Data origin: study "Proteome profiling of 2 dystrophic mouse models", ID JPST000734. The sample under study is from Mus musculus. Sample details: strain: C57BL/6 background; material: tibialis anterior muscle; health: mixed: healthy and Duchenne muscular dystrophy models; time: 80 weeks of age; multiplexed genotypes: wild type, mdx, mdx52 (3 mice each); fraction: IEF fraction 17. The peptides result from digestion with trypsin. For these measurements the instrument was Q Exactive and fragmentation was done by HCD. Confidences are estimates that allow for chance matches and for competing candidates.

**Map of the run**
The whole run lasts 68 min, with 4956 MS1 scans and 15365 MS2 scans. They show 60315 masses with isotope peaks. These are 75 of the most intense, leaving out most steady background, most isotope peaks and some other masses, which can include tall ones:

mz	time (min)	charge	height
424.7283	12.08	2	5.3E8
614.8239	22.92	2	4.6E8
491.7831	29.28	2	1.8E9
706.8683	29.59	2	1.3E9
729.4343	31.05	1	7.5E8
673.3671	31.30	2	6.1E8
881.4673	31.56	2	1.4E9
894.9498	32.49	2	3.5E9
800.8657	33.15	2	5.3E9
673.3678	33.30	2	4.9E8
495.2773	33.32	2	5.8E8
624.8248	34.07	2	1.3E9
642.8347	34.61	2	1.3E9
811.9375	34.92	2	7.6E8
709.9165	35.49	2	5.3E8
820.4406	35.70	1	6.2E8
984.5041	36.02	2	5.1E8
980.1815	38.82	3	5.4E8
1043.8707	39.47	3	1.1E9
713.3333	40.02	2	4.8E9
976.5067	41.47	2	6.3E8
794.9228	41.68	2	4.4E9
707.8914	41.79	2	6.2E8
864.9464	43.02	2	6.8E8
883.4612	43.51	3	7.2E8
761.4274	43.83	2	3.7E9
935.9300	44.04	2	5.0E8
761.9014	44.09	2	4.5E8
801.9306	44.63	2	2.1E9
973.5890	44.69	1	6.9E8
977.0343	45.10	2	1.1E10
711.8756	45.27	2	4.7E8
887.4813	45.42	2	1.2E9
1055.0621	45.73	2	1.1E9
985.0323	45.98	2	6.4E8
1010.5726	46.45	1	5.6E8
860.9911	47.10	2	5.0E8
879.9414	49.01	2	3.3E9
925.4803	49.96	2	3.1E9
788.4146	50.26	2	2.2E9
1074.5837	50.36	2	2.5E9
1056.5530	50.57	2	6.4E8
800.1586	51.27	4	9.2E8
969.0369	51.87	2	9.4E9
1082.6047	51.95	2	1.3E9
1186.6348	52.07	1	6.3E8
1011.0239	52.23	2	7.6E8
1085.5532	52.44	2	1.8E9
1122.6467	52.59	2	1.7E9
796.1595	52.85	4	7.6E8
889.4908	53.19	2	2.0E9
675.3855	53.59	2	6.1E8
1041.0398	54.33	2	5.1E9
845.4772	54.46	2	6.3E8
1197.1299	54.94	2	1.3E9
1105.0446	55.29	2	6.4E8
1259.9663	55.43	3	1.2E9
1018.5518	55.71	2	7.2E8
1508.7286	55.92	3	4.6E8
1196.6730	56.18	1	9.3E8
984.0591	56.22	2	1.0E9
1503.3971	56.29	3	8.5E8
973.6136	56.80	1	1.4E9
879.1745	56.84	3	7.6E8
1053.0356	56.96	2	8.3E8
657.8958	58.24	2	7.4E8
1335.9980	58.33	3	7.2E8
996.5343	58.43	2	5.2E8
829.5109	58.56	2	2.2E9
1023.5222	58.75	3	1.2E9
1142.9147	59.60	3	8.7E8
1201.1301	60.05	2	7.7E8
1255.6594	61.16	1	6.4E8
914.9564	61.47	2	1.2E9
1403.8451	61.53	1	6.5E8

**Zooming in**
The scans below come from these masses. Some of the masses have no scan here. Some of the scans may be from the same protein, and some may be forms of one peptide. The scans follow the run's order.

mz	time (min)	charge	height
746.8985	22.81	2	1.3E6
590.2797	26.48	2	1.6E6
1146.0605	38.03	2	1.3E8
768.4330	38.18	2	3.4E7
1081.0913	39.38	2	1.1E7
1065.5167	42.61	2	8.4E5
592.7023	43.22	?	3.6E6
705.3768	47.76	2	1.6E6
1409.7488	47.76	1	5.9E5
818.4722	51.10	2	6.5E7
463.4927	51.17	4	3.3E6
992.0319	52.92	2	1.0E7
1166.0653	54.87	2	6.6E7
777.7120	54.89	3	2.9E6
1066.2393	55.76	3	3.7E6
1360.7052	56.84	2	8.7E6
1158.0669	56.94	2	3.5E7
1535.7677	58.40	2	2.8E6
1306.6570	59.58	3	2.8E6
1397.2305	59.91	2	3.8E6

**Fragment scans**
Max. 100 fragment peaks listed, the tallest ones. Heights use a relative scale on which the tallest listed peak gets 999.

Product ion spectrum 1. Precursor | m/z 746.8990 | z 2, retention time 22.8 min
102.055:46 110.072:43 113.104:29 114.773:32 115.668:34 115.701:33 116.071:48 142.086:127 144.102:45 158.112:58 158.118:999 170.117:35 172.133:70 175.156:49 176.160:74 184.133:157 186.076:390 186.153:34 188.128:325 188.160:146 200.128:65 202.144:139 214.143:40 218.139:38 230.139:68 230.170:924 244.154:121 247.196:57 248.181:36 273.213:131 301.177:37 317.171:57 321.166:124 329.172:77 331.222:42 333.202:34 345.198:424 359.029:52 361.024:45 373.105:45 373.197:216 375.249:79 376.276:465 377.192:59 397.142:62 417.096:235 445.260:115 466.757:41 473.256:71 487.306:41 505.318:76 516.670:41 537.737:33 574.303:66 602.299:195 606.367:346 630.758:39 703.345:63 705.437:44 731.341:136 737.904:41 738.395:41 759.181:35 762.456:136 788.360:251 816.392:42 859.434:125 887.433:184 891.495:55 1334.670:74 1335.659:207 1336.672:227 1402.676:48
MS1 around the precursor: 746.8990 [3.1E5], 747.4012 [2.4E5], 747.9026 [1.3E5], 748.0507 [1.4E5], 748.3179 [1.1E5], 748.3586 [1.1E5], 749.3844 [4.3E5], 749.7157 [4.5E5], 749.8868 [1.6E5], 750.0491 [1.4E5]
Top candidate: [+229.1629]-DQEEGVTEK[+229.1629]
Conf.: 99%
Explained peaks:
102.055 → Imm-E
230.170 → whole tag
345.198 → b1
376.276 → y1
445.260 → a2
473.256 → b2
487.306 → y2-H2O
505.318 → y2
574.303 → a3
602.299 → b3
606.367 → y3
703.345 → a4
705.437 → y4
731.341 → b4
762.456 → y5
788.360 → b5
859.434 → a6
887.433 → b6
891.495 → y6

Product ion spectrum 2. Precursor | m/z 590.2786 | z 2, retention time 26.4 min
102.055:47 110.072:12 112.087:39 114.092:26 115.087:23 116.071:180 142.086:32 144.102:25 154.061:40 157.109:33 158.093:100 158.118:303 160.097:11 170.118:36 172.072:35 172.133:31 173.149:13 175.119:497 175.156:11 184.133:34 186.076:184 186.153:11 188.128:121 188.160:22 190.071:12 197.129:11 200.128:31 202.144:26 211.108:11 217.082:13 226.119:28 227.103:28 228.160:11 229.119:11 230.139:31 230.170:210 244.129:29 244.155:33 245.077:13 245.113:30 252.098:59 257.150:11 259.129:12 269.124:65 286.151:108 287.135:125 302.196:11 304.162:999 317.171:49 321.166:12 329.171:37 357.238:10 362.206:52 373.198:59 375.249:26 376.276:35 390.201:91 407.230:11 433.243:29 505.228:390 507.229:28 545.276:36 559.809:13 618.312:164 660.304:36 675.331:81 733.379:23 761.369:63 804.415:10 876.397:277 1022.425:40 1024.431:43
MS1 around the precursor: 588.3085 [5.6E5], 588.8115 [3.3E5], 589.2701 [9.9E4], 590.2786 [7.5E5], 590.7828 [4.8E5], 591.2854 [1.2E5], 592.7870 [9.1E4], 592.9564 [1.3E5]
Top candidate: [+229.1629]-C[+57.0215]DLE[+14.0157]DER
Conf.: 90%
Explained peaks:
102.055 → Imm-E
112.087 → Imm-R-NH3
157.109 → y1-H2O
158.093 → y1-NH3
175.119 → y1
217.082 → int DE-CO
229.119 → int DL
230.170 → whole tag
245.077 → int DE
257.150 → int LE[+14.0157]
286.151 → y2-H2O
287.135 → y2-NH3
304.162 → y2
362.206 → a1
390.201 → b1
505.228 → b2
618.312 → b3
675.331 → y5
733.379 → a4
761.369 → b4
876.397 → b5

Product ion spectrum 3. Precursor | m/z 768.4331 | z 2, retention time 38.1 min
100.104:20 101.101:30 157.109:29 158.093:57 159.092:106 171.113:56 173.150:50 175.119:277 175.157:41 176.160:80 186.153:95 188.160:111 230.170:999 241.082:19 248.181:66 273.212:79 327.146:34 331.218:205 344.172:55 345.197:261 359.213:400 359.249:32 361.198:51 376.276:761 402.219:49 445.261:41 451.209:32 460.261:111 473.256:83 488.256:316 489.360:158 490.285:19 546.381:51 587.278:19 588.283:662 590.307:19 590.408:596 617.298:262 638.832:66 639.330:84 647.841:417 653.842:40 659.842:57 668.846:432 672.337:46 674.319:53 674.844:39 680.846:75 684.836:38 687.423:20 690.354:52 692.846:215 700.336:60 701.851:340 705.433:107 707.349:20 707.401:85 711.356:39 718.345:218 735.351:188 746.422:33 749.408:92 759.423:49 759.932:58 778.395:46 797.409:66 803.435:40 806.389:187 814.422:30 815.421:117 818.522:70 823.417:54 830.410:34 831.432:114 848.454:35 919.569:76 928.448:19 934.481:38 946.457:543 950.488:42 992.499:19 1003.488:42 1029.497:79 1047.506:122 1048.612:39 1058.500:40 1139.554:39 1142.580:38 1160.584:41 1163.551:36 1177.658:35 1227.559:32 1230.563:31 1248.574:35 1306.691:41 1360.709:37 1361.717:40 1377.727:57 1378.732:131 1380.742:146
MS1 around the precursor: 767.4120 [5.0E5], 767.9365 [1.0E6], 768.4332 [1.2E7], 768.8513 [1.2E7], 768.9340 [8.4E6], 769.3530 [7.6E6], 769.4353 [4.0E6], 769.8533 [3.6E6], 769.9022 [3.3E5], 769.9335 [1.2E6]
Top candidate: [+229.1629]-EEETLDTIK[+229.1629]
Conf.: 99%
Explained peaks:
230.170 → whole tag
331.218 → a1
359.213 → b1
359.249 → y1-NH3
376.276 → y1
460.261 → a2
488.256 → b2
489.360 → y2
590.408 → y3
617.298 → b3
687.423 → y4-H2O
690.354 → a4
700.336 → b4-H2O
705.433 → y4
718.345 → b4
759.423 → prec-H2O++
803.435 → a5
818.522 → y5
831.432 → b5
919.569 → y6
928.448 → b6-H2O
946.457 → b6
1029.497 → b7-H2O
1047.506 → b7
1048.612 → y7
1142.580 → b8-H2O
1160.584 → b8
1177.658 → y8

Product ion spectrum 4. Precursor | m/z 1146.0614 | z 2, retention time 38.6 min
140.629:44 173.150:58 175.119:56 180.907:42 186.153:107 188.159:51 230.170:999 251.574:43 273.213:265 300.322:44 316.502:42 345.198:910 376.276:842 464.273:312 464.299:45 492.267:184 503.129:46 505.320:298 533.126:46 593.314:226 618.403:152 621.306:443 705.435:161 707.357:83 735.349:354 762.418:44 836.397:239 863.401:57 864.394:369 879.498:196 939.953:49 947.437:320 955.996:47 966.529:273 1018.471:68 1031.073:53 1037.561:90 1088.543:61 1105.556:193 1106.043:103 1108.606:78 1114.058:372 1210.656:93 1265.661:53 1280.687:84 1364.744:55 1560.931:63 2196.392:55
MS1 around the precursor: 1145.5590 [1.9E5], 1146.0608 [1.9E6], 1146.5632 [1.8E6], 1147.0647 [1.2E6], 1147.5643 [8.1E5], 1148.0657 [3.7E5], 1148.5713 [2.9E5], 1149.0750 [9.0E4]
Top candidate: [+229.1629]-DFENEM[+15.9949]ATAASSSSLEK[+229.1629]
Conf.: 99%
Explained peaks:
230.170 → whole tag
345.198 → b1
376.276 → y1
464.273 → a2
492.267 → b2
505.320 → y2
593.314 → a3
618.403 → y3
621.306 → b3
705.435 → y4
707.357 → a4
735.349 → b4
836.397 → a5
864.394 → b5
879.498 → y6
947.437 → b6-CH4SO
966.529 → y7
1018.471 → b7-CH4SO
1037.561 → y8
1108.606 → y9
1114.058 → prec-CH4SO++
1280.687 → y11

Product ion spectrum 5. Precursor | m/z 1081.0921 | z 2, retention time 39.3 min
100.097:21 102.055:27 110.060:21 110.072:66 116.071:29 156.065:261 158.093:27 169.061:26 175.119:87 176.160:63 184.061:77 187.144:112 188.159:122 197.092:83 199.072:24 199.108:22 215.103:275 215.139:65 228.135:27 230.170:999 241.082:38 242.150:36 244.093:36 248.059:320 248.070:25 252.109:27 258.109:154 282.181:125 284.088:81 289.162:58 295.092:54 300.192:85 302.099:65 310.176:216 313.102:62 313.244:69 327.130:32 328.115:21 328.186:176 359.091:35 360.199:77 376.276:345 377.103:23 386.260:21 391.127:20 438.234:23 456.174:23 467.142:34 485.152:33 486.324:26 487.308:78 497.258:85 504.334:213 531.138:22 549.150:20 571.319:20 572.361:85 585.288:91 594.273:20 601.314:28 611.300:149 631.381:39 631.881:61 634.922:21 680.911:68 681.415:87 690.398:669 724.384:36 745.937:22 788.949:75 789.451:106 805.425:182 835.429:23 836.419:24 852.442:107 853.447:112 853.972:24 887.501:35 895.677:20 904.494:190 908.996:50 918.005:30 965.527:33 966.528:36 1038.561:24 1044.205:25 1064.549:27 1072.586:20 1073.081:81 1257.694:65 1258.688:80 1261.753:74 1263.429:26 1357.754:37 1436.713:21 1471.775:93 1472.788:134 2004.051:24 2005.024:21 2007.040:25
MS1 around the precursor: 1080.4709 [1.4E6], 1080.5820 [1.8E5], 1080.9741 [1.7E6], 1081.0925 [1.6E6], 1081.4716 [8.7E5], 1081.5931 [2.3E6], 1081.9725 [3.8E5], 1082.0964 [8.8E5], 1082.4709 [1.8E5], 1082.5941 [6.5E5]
Top candidate: [+42.0106]-ATLQESEVK[+229.1629]VDGEQK[+229.1629]
Conf.: 99%
Explained peaks:
102.055 → Imm-E
197.092 → b2-H2O
215.103 → b2
230.170 → whole tag
284.088 → int DGE-H2O
300.192 → a3
302.099 → int DGE
310.176 → b3-H2O
328.186 → b3
376.276 → y1
438.234 → b4-H2O
486.324 → y2-H2O
487.308 → y2-NH3
504.334 → y2
572.361 → int K[+229.1629]VD
585.288 → b5
631.381 → y7++
680.911 → y8++
681.415 → y8++ isotope
690.398 → y4
788.949 → y10++
789.451 → y10++ isotope
805.425 → y5
904.494 → y6
908.996 → y12-NH3++
965.527 → y13-NH3++
1072.586 → prec-NH3++
1257.694 → b9
1258.688 → b9 isotope
1261.753 → y7
1471.775 → b11
1472.788 → b11 isotope

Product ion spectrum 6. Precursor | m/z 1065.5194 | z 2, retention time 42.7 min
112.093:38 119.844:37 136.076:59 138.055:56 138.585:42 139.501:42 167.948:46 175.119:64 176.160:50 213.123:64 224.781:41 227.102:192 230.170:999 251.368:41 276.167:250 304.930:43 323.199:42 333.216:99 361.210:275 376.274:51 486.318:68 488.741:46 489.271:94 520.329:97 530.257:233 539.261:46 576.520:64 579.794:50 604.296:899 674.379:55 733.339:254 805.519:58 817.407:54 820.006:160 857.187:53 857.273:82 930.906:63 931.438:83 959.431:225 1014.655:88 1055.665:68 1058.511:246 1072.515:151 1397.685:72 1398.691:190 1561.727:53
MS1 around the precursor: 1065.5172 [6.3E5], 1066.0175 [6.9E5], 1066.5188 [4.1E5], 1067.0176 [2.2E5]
Top candidate: [+229.1629]-MQDEPELPGSPE[+14.0157]ATETR
Conf.: 45%
Other possibilities: [+229.1629]-MQDEPELPGSPEATE[+14.0157]TR 45%; something unlisted 10%
Explained peaks, taking the likeliest candidate:
175.119 → y1
227.102 → int EP
230.170 → whole tag
276.167 → y2
333.216 → a1
361.210 → b1
489.271 → b2
604.296 → b3
733.339 → b4
817.407 → y7
931.438 → a6
959.431 → b6
1058.511 → y10
1072.515 → b7
1397.685 → y13

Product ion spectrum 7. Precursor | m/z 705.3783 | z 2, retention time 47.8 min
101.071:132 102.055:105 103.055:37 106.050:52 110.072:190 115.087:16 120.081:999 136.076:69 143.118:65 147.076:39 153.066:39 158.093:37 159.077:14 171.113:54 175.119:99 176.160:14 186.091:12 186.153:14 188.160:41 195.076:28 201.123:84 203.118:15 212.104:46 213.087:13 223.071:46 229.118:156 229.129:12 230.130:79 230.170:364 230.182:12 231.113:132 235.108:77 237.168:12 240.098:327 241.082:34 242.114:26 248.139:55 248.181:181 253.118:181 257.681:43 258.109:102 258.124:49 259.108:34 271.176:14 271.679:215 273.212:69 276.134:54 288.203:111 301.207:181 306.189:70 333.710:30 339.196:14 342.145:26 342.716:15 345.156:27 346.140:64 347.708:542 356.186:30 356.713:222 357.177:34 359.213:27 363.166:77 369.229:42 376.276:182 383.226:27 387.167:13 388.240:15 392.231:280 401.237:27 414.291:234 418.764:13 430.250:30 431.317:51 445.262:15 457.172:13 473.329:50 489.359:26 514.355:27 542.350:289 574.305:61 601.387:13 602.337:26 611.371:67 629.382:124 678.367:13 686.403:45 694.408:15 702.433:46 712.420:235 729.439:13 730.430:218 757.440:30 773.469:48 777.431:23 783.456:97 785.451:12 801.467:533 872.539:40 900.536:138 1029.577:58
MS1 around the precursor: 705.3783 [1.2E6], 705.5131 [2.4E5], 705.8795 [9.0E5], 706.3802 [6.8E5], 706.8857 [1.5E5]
Top candidate: [+229.1629]-ALQSTAVEQFS
Conf.: 99%
Explained peaks:
101.071 → Imm-Q
102.055 → Imm-E
106.050 → y1
120.081 → Imm-F
230.170 → whole tag
235.108 → y2-H2O
253.118 → y2
273.212 → a1
301.207 → b1
357.177 → int VEQ
363.166 → y3-H2O
414.291 → b2
514.355 → a3
542.350 → b3
601.387 → a4
611.371 → b4-H2O
629.382 → b4
702.433 → a5
712.420 → b5-H2O
730.430 → b5
773.469 → a6
783.456 → b6-H2O
801.467 → b6
872.539 → a7
900.536 → b7
1029.577 → b8

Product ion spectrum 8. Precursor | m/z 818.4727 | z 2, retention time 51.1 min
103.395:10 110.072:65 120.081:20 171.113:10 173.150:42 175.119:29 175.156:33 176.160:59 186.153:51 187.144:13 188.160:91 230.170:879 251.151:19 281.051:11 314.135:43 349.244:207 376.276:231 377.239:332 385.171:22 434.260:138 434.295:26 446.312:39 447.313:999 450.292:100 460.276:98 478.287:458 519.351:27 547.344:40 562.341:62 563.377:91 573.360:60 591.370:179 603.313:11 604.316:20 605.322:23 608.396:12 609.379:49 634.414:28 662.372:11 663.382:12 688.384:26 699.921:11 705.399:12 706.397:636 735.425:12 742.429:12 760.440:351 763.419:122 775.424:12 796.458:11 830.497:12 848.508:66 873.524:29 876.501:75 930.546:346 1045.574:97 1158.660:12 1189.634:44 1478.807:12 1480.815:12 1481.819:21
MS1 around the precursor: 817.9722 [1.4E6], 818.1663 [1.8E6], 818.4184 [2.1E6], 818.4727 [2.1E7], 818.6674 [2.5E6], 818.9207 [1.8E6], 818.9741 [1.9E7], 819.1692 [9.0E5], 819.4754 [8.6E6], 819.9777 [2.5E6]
Top candidate: [+229.1629]-FTIN[+0.9840]GLPTDAK[+229.1629]
Conf.: 99%
Explained peaks:
120.081 → Imm-F
171.113 → int GL
230.170 → whole tag
314.135 → int PTD
349.244 → a1
376.276 → y1
377.239 → b1
385.171 → int PTDA
447.313 → y2
450.292 → a2
460.276 → b2-H2O
478.287 → b2
562.341 → y3
563.377 → a3
573.360 → b3-H2O
591.370 → b3
663.382 → y4
688.384 → b4-H2O
706.397 → b4
735.425 → a5
742.429 → y5-H2O
760.440 → y5
763.419 → b5
848.508 → a6
873.524 → y6
876.501 → b6
930.546 → y7
1045.574 → y8
1158.660 → y9
1189.634 → b9

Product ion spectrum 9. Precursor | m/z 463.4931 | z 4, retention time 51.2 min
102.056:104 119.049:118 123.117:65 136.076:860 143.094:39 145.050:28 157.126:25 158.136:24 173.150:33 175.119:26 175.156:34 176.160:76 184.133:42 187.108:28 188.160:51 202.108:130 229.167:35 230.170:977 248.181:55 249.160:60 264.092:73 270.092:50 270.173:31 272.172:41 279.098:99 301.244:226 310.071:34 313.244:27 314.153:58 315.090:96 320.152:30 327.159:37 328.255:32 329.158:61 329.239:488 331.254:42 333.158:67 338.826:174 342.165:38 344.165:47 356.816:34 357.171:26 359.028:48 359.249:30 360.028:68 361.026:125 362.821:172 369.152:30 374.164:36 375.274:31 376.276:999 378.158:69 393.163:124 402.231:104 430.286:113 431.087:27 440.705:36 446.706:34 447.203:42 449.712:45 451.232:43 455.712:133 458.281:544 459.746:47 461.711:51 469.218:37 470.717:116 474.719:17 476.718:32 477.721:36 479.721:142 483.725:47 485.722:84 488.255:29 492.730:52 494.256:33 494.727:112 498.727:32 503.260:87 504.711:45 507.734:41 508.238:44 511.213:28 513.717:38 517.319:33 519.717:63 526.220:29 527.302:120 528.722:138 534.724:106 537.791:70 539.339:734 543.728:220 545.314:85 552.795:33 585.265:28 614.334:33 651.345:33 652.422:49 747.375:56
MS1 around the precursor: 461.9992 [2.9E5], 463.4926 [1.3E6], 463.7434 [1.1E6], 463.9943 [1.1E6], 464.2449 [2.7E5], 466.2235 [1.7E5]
Top candidate: [+229.1629]-VESSDVSDLLYK[+229.1629] with a calcium ion in place of two protons (+37.947 Da) (unlocalised)
Conf.: 90%
Explained peaks:
102.056 → Imm-E
136.076 → Imm-Y
187.108 → int VS
230.170 → whole tag
270.173 → y2++
301.244 → a1
329.239 → b1
359.249 → y1-NH3
376.276 → y1
430.286 → a2
451.232 → y5-NH3++
458.281 → b2
459.746 → y5++
494.256 → y6-H2O++
503.260 → y6++
517.319 → a3
527.302 → b3-H2O
539.339 → y2
545.314 → b3
552.795 → y7++
614.334 → b4-H2O
652.422 → y3
747.375 → b5

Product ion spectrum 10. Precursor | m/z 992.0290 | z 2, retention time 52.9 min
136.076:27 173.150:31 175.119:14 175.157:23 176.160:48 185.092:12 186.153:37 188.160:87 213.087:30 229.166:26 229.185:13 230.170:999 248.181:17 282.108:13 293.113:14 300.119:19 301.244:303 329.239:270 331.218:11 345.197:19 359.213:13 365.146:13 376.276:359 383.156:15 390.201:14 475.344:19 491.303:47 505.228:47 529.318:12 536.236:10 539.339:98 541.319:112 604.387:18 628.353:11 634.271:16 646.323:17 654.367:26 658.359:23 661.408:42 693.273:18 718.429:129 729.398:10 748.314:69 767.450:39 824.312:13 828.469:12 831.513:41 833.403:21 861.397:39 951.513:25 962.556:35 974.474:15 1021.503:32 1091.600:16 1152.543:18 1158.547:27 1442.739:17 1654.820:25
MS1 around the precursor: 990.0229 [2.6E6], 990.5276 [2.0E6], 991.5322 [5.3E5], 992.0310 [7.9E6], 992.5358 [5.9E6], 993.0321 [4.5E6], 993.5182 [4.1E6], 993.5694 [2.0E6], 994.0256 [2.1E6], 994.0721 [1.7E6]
Top candidate: [+229.1629]-VPDSTYEMIGGLDK[+229.1629]
Conf.: 99%
Explained peaks:
136.076 → Imm-Y
185.092 → int PD-CO
213.087 → int PD
230.170 → whole tag
282.108 → int PDS-H2O
293.113 → int YE
300.119 → int PDS
301.244 → a1
329.239 → b1
376.276 → y1
491.303 → y2
541.319 → b3
604.387 → y3
628.353 → b4
661.408 → y4
693.273 → int PDSTYE
718.429 → y5
729.398 → b5
831.513 → y6
962.556 → y7
1021.503 → b7
1091.600 → y8
1152.543 → b8
1442.739 → y11
1654.820 → y13

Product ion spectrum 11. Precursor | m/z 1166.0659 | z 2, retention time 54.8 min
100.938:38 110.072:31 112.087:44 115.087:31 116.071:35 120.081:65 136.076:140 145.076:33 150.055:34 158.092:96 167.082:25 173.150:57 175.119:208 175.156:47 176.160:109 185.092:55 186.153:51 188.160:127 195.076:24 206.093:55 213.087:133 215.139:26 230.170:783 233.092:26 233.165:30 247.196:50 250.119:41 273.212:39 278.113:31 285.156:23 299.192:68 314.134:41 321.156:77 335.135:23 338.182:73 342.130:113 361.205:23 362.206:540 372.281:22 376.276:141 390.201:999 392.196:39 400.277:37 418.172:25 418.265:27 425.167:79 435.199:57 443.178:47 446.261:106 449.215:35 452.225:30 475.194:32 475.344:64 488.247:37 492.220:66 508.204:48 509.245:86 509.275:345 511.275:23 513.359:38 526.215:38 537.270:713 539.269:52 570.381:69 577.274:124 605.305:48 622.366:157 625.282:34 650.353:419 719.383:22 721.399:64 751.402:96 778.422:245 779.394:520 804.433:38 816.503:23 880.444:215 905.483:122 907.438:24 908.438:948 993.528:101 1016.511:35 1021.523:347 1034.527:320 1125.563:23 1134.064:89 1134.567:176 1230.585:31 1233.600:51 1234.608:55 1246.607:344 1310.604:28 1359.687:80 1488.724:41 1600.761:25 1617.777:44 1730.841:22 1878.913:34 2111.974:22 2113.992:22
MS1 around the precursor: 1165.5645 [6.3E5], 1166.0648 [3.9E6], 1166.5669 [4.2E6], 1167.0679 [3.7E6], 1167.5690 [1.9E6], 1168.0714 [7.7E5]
Top candidate: [+229.1629]-C[+57.0215]FIEEIPDETM[+15.9949]VIGNYR
Conf.: 99%
Explained peaks:
112.087 → Imm-R-NH3
120.081 → Imm-F
136.076 → Imm-Y
158.092 → y1-NH3
175.119 → y1
185.092 → int PD-CO
213.087 → int PD
230.170 → whole tag
250.119 → int NY-CO
278.113 → int NY
285.156 → int IGN
321.156 → y2-NH3
335.135 → int GNY
338.182 → y2
342.130 → int PDE
362.206 → a1
390.201 → b1
435.199 → y3-NH3
443.178 → int PDET
452.225 → y3
492.220 → y4-NH3
509.245 → y4
509.275 → a2
537.270 → b2
605.305 → y5-NH3
650.353 → b3
721.399 → y6
751.402 → a4
779.394 → b4
804.433 → y7-CH4SO
880.444 → a5
905.483 → y8-CH4SO
908.438 → b5
993.528 → a6
1021.523 → b6
1034.527 → y9-CH4SO
1134.064 → prec-CH4SO++
1134.567 → prec-CH4SO++ isotope
1233.600 → b8
1234.608 → b8 isotope
1246.607 → y11-CH4SO
1310.604 → y11
1359.687 → y12-CH4SO
1488.724 → y13-CH4SO
1617.777 → y14-CH4SO

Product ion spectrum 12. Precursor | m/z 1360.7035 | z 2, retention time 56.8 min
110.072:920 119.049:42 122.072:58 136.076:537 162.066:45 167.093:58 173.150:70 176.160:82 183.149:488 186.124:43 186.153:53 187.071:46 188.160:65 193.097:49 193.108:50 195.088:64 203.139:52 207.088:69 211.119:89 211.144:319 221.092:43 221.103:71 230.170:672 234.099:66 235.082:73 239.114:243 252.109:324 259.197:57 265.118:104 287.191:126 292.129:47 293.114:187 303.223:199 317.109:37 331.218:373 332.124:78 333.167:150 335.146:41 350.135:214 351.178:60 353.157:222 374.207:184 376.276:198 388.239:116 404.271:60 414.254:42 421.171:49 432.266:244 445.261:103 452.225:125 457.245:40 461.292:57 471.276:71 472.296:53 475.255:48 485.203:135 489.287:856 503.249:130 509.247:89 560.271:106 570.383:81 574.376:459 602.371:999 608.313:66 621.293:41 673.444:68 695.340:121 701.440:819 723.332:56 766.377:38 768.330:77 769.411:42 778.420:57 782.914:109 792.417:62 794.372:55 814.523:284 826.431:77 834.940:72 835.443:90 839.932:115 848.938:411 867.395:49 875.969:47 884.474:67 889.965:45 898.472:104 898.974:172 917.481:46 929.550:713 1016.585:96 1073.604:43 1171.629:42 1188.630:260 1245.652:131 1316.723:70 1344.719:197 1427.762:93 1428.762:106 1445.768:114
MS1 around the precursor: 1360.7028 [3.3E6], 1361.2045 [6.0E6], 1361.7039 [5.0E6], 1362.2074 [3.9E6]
Top candidate: [+229.1629]-TTGIVLDSGDGVTHNVPIYEGYAL
Conf.: 99%
Explained peaks:
110.072 → Imm-H
136.076 → Imm-Y
183.149 → int PI-CO
187.071 → int EG
193.097 → int GY-CO
203.139 → y2
211.119 → int TH-CO
211.144 → int PI
221.092 → int GY
221.103 → int TH-H2O
230.170 → whole tag
239.114 → int TH
252.109 → int HN
265.118 → int YE-CO
292.129 → int GYA
293.114 → int YE
303.223 → a1
317.109 → int SGDG
331.218 → b1
332.124 → int YEG-H2O
335.146 → int THN-H2O
350.135 → int YEG
351.178 → int HNV
353.157 → int THN
374.207 → int PIY
404.271 → a2
414.254 → b2-H2O
421.171 → int EGYA
432.266 → b2
452.225 → int VTHN
461.292 → a3
471.276 → b3-H2O
489.287 → b3
503.249 → int PIYE
560.271 → int PIYEG
574.376 → a4
602.371 → b4
673.444 → a5
701.440 → b5
723.332 → int PIYEGY
782.914 → b14-H2O++
814.523 → b6
839.932 → b15-H2O++
848.938 → b15++
889.965 → b16-NH3++
898.472 → b16++
898.974 → b16++ isotope
929.550 → b7
1016.585 → b8
1073.604 → b9
1188.630 → b10
1245.652 → b11
1316.723 → a12
1344.719 → b12
1427.762 → b13-H2O
1428.762 → b13-H2O isotope
1445.768 → b13

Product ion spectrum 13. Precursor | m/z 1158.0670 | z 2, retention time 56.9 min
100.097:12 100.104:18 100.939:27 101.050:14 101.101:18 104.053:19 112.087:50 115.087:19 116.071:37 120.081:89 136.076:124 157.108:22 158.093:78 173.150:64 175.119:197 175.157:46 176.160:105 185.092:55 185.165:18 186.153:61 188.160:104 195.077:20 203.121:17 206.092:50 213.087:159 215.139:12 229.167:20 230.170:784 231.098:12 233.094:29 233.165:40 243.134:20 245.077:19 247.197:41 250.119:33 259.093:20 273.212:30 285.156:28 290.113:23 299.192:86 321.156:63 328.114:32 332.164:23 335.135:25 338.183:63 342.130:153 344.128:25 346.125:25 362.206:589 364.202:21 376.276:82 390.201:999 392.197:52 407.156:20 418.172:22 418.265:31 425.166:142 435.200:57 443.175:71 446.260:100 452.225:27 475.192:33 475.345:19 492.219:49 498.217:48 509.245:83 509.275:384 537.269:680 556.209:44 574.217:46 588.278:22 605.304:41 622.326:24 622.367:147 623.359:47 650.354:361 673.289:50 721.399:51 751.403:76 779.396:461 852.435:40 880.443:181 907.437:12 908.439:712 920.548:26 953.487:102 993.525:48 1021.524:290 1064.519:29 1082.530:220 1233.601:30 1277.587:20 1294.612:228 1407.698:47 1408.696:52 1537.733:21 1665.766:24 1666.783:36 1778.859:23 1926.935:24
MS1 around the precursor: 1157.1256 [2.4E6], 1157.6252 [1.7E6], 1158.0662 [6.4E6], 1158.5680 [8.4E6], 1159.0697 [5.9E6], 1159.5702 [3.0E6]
Compared with scan 11, this peptide measures about 16.00 Da lighter. Recurring here: that scan's b5, b6, b8, y1, y2, y3, y4 and y6. Moved by the same mass: scan 11's y11 to 1294.612.
Top candidate: [+229.1629]-C[+57.0215]FIEEIPDETMVIGNYR
Conf.: 99%
Explained peaks:
104.053 → Imm-M
112.087 → Imm-R-NH3
120.081 → Imm-F
136.076 → Imm-Y
157.108 → y1-H2O
158.093 → y1-NH3
175.119 → y1
185.092 → int PD-CO
213.087 → int PD
215.139 → int IE-CO
230.170 → whole tag
231.098 → int ET
233.094 → int TM
243.134 → int IE
245.077 → int DE
259.093 → int EE
285.156 → int IGN
321.156 → y2-NH3
328.114 → int DET-H2O
332.164 → int TMV
335.135 → int GNY
338.183 → y2
342.130 → int PDE
346.125 → int DET
362.206 → a1
390.201 → b1
435.200 → y3-NH3
443.175 → int PDET
452.225 → y3
492.219 → y4-NH3
509.245 → y4
509.275 → a2
537.269 → b2
574.217 → int PDETM
605.304 → y5-NH3
622.326 → y5
650.354 → b3
673.289 → int PDETMV
721.399 → y6
751.403 → a4
779.396 → b4
852.435 → y7
880.443 → a5
908.439 → b5
953.487 → y8
993.525 → a6
1021.524 → b6
1064.519 → y9-H2O
1082.530 → y9
1233.601 → b8
1277.587 → y11-NH3
1294.612 → y11
1407.698 → y12
1408.696 → y12 isotope
1665.766 → y14
1666.783 → y14 isotope
1778.859 → y15

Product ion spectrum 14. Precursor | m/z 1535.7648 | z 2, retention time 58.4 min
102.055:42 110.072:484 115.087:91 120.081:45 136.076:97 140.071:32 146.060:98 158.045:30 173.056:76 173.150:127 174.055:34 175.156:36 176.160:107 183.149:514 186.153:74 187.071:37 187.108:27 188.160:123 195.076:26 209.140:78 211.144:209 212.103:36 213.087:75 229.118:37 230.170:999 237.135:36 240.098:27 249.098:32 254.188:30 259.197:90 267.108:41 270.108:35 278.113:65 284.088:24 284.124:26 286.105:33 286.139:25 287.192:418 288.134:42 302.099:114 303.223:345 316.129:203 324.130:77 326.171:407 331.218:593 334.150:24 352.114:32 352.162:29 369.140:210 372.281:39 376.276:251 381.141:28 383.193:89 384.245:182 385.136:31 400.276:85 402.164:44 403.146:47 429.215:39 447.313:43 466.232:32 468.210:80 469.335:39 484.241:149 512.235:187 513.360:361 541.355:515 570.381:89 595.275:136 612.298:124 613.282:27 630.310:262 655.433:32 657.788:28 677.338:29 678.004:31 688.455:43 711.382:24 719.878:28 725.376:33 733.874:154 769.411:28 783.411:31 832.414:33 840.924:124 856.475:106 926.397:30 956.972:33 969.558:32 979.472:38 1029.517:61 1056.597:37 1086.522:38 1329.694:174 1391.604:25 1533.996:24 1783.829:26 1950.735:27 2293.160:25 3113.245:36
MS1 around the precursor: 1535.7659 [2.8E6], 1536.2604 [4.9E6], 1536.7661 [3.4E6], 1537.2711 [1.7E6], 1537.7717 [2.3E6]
Top candidate: no reliable match

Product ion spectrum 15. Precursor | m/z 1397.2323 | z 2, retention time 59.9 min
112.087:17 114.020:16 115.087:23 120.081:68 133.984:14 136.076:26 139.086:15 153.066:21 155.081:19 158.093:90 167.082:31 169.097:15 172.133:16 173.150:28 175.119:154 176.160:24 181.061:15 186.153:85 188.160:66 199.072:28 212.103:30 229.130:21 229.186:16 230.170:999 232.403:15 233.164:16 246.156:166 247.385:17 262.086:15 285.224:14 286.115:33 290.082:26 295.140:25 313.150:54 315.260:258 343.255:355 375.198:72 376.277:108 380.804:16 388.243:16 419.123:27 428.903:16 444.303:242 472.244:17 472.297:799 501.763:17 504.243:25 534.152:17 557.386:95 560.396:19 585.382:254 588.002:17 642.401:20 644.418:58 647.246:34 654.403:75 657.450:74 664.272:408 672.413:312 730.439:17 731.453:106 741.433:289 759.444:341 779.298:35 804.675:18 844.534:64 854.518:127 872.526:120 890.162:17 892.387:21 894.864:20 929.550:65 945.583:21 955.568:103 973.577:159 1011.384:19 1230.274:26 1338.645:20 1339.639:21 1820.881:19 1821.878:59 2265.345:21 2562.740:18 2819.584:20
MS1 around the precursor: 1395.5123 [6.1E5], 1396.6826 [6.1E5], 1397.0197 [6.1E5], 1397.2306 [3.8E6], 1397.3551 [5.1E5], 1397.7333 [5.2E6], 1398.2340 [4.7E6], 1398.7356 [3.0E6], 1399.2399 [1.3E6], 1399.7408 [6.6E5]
Top candidate: [+229.1629]-LELSSITPNTGISVFIIDC[+57.0215]EEAR
Conf.: 99%
Explained peaks:
112.087 → Imm-R-NH3
120.081 → Imm-F
158.093 → y1-NH3
175.119 → y1
212.103 → int PN
229.130 → y2-NH3
230.170 → whole tag
246.156 → y2
262.086 → int C[+57.0215]E-CO
290.082 → int C[+57.0215]E
295.140 → int TPN-H2O
313.150 → int TPN
315.260 → a1
343.255 → b1
375.198 → y3
419.123 → int C[+57.0215]EE
444.303 → a2
472.297 → b2
504.243 → y4
534.152 → int DC[+57.0215]EE
557.386 → a3
585.382 → b3
644.418 → a4
647.246 → y5-NH3
654.403 → b4-H2O
664.272 → y5
672.413 → b4
731.453 → a5
741.433 → b5-H2O
759.444 → b5
779.298 → y6
844.534 → a6
854.518 → b6-H2O
872.526 → b6
892.387 → y7
945.583 → a7
955.568 → b7-H2O
973.577 → b7
1338.645 → y11
1339.639 → y11 isotope
1820.881 → y16

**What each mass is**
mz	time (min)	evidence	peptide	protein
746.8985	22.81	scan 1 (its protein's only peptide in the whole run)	[+229.1629]-DQEEGVTEK[+229.1629]	Slc39a14 (rests on one peptide)
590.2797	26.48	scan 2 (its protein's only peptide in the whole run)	[+229.1629]-C[+57.0215]DLE[+14.0157]DER	Rap1a (or a close relative) (rests on one peptide)
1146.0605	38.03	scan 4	[+229.1629]-DFENEM[+15.9949]ATAASSSSLEK[+229.1629]	Acta1 (or a close relative)
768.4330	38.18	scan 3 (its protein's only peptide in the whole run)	[+229.1629]-EEETLDTIK[+229.1629]	Ddx19a (rests on one peptide)
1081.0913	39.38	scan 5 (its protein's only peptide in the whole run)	[+42.0106]-ATLQESEVK[+229.1629]VDGEQK[+229.1629]	Kars1 (rests on one peptide)
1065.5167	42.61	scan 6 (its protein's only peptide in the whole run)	[+229.1629]-MQDEPELPGSPE[+14.0157]ATETR (site uncertain)	Jsrp1 (rests on one peptide)
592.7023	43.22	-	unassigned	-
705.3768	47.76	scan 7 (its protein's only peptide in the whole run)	[+229.1629]-ALQSTAVEQFS	Coq8a (rests on one peptide)
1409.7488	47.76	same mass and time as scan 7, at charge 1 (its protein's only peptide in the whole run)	[+229.1629]-ALQSTAVEQFS	Coq8a (rests on one peptide)
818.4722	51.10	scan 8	[+229.1629]-FTIN[+0.9840]GLPTDAK[+229.1629]	Mybpc1
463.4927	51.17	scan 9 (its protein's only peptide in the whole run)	[+229.1629]-VESSDVSDLLYK[+229.1629], carrying a calcium ion in place of two protons (+37.947 Da) at an undetermined site	Psmb8 (rests on one peptide)
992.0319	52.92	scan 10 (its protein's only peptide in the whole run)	[+229.1629]-VPDSTYEMIGGLDK[+229.1629]	Psmc5 (rests on one peptide)
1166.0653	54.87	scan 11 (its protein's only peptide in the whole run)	[+229.1629]-C[+57.0215]FIEEIPDETM[+15.9949]VIGNYR	Tmed4 (or a close relative) (rests on one peptide)
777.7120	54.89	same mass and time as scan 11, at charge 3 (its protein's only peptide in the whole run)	[+229.1629]-C[+57.0215]FIEEIPDETM[+15.9949]VIGNYR	Tmed4 (or a close relative) (rests on one peptide)
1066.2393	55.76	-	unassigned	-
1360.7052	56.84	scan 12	[+229.1629]-TTGIVLDSGDGVTHNVPIYEGYAL	Acta1 (or a close relative)
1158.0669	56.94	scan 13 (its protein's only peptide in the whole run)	[+229.1629]-C[+57.0215]FIEEIPDETMVIGNYR	Tmed4 (or a close relative) (rests on one peptide)
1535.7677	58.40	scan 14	unassigned	-
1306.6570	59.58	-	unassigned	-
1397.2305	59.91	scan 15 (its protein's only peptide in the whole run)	[+229.1629]-LELSSITPNTGISVFIIDC[+57.0215]EEAR	Tigar (rests on one peptide)

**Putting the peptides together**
- Scans 4 and 12: 2 peptides of Actin, alpha skeletal muscle (Acta1, P68134). These scans cover residues 150-173 and 224-240 of its 377 residues. Each could also come from a close relative.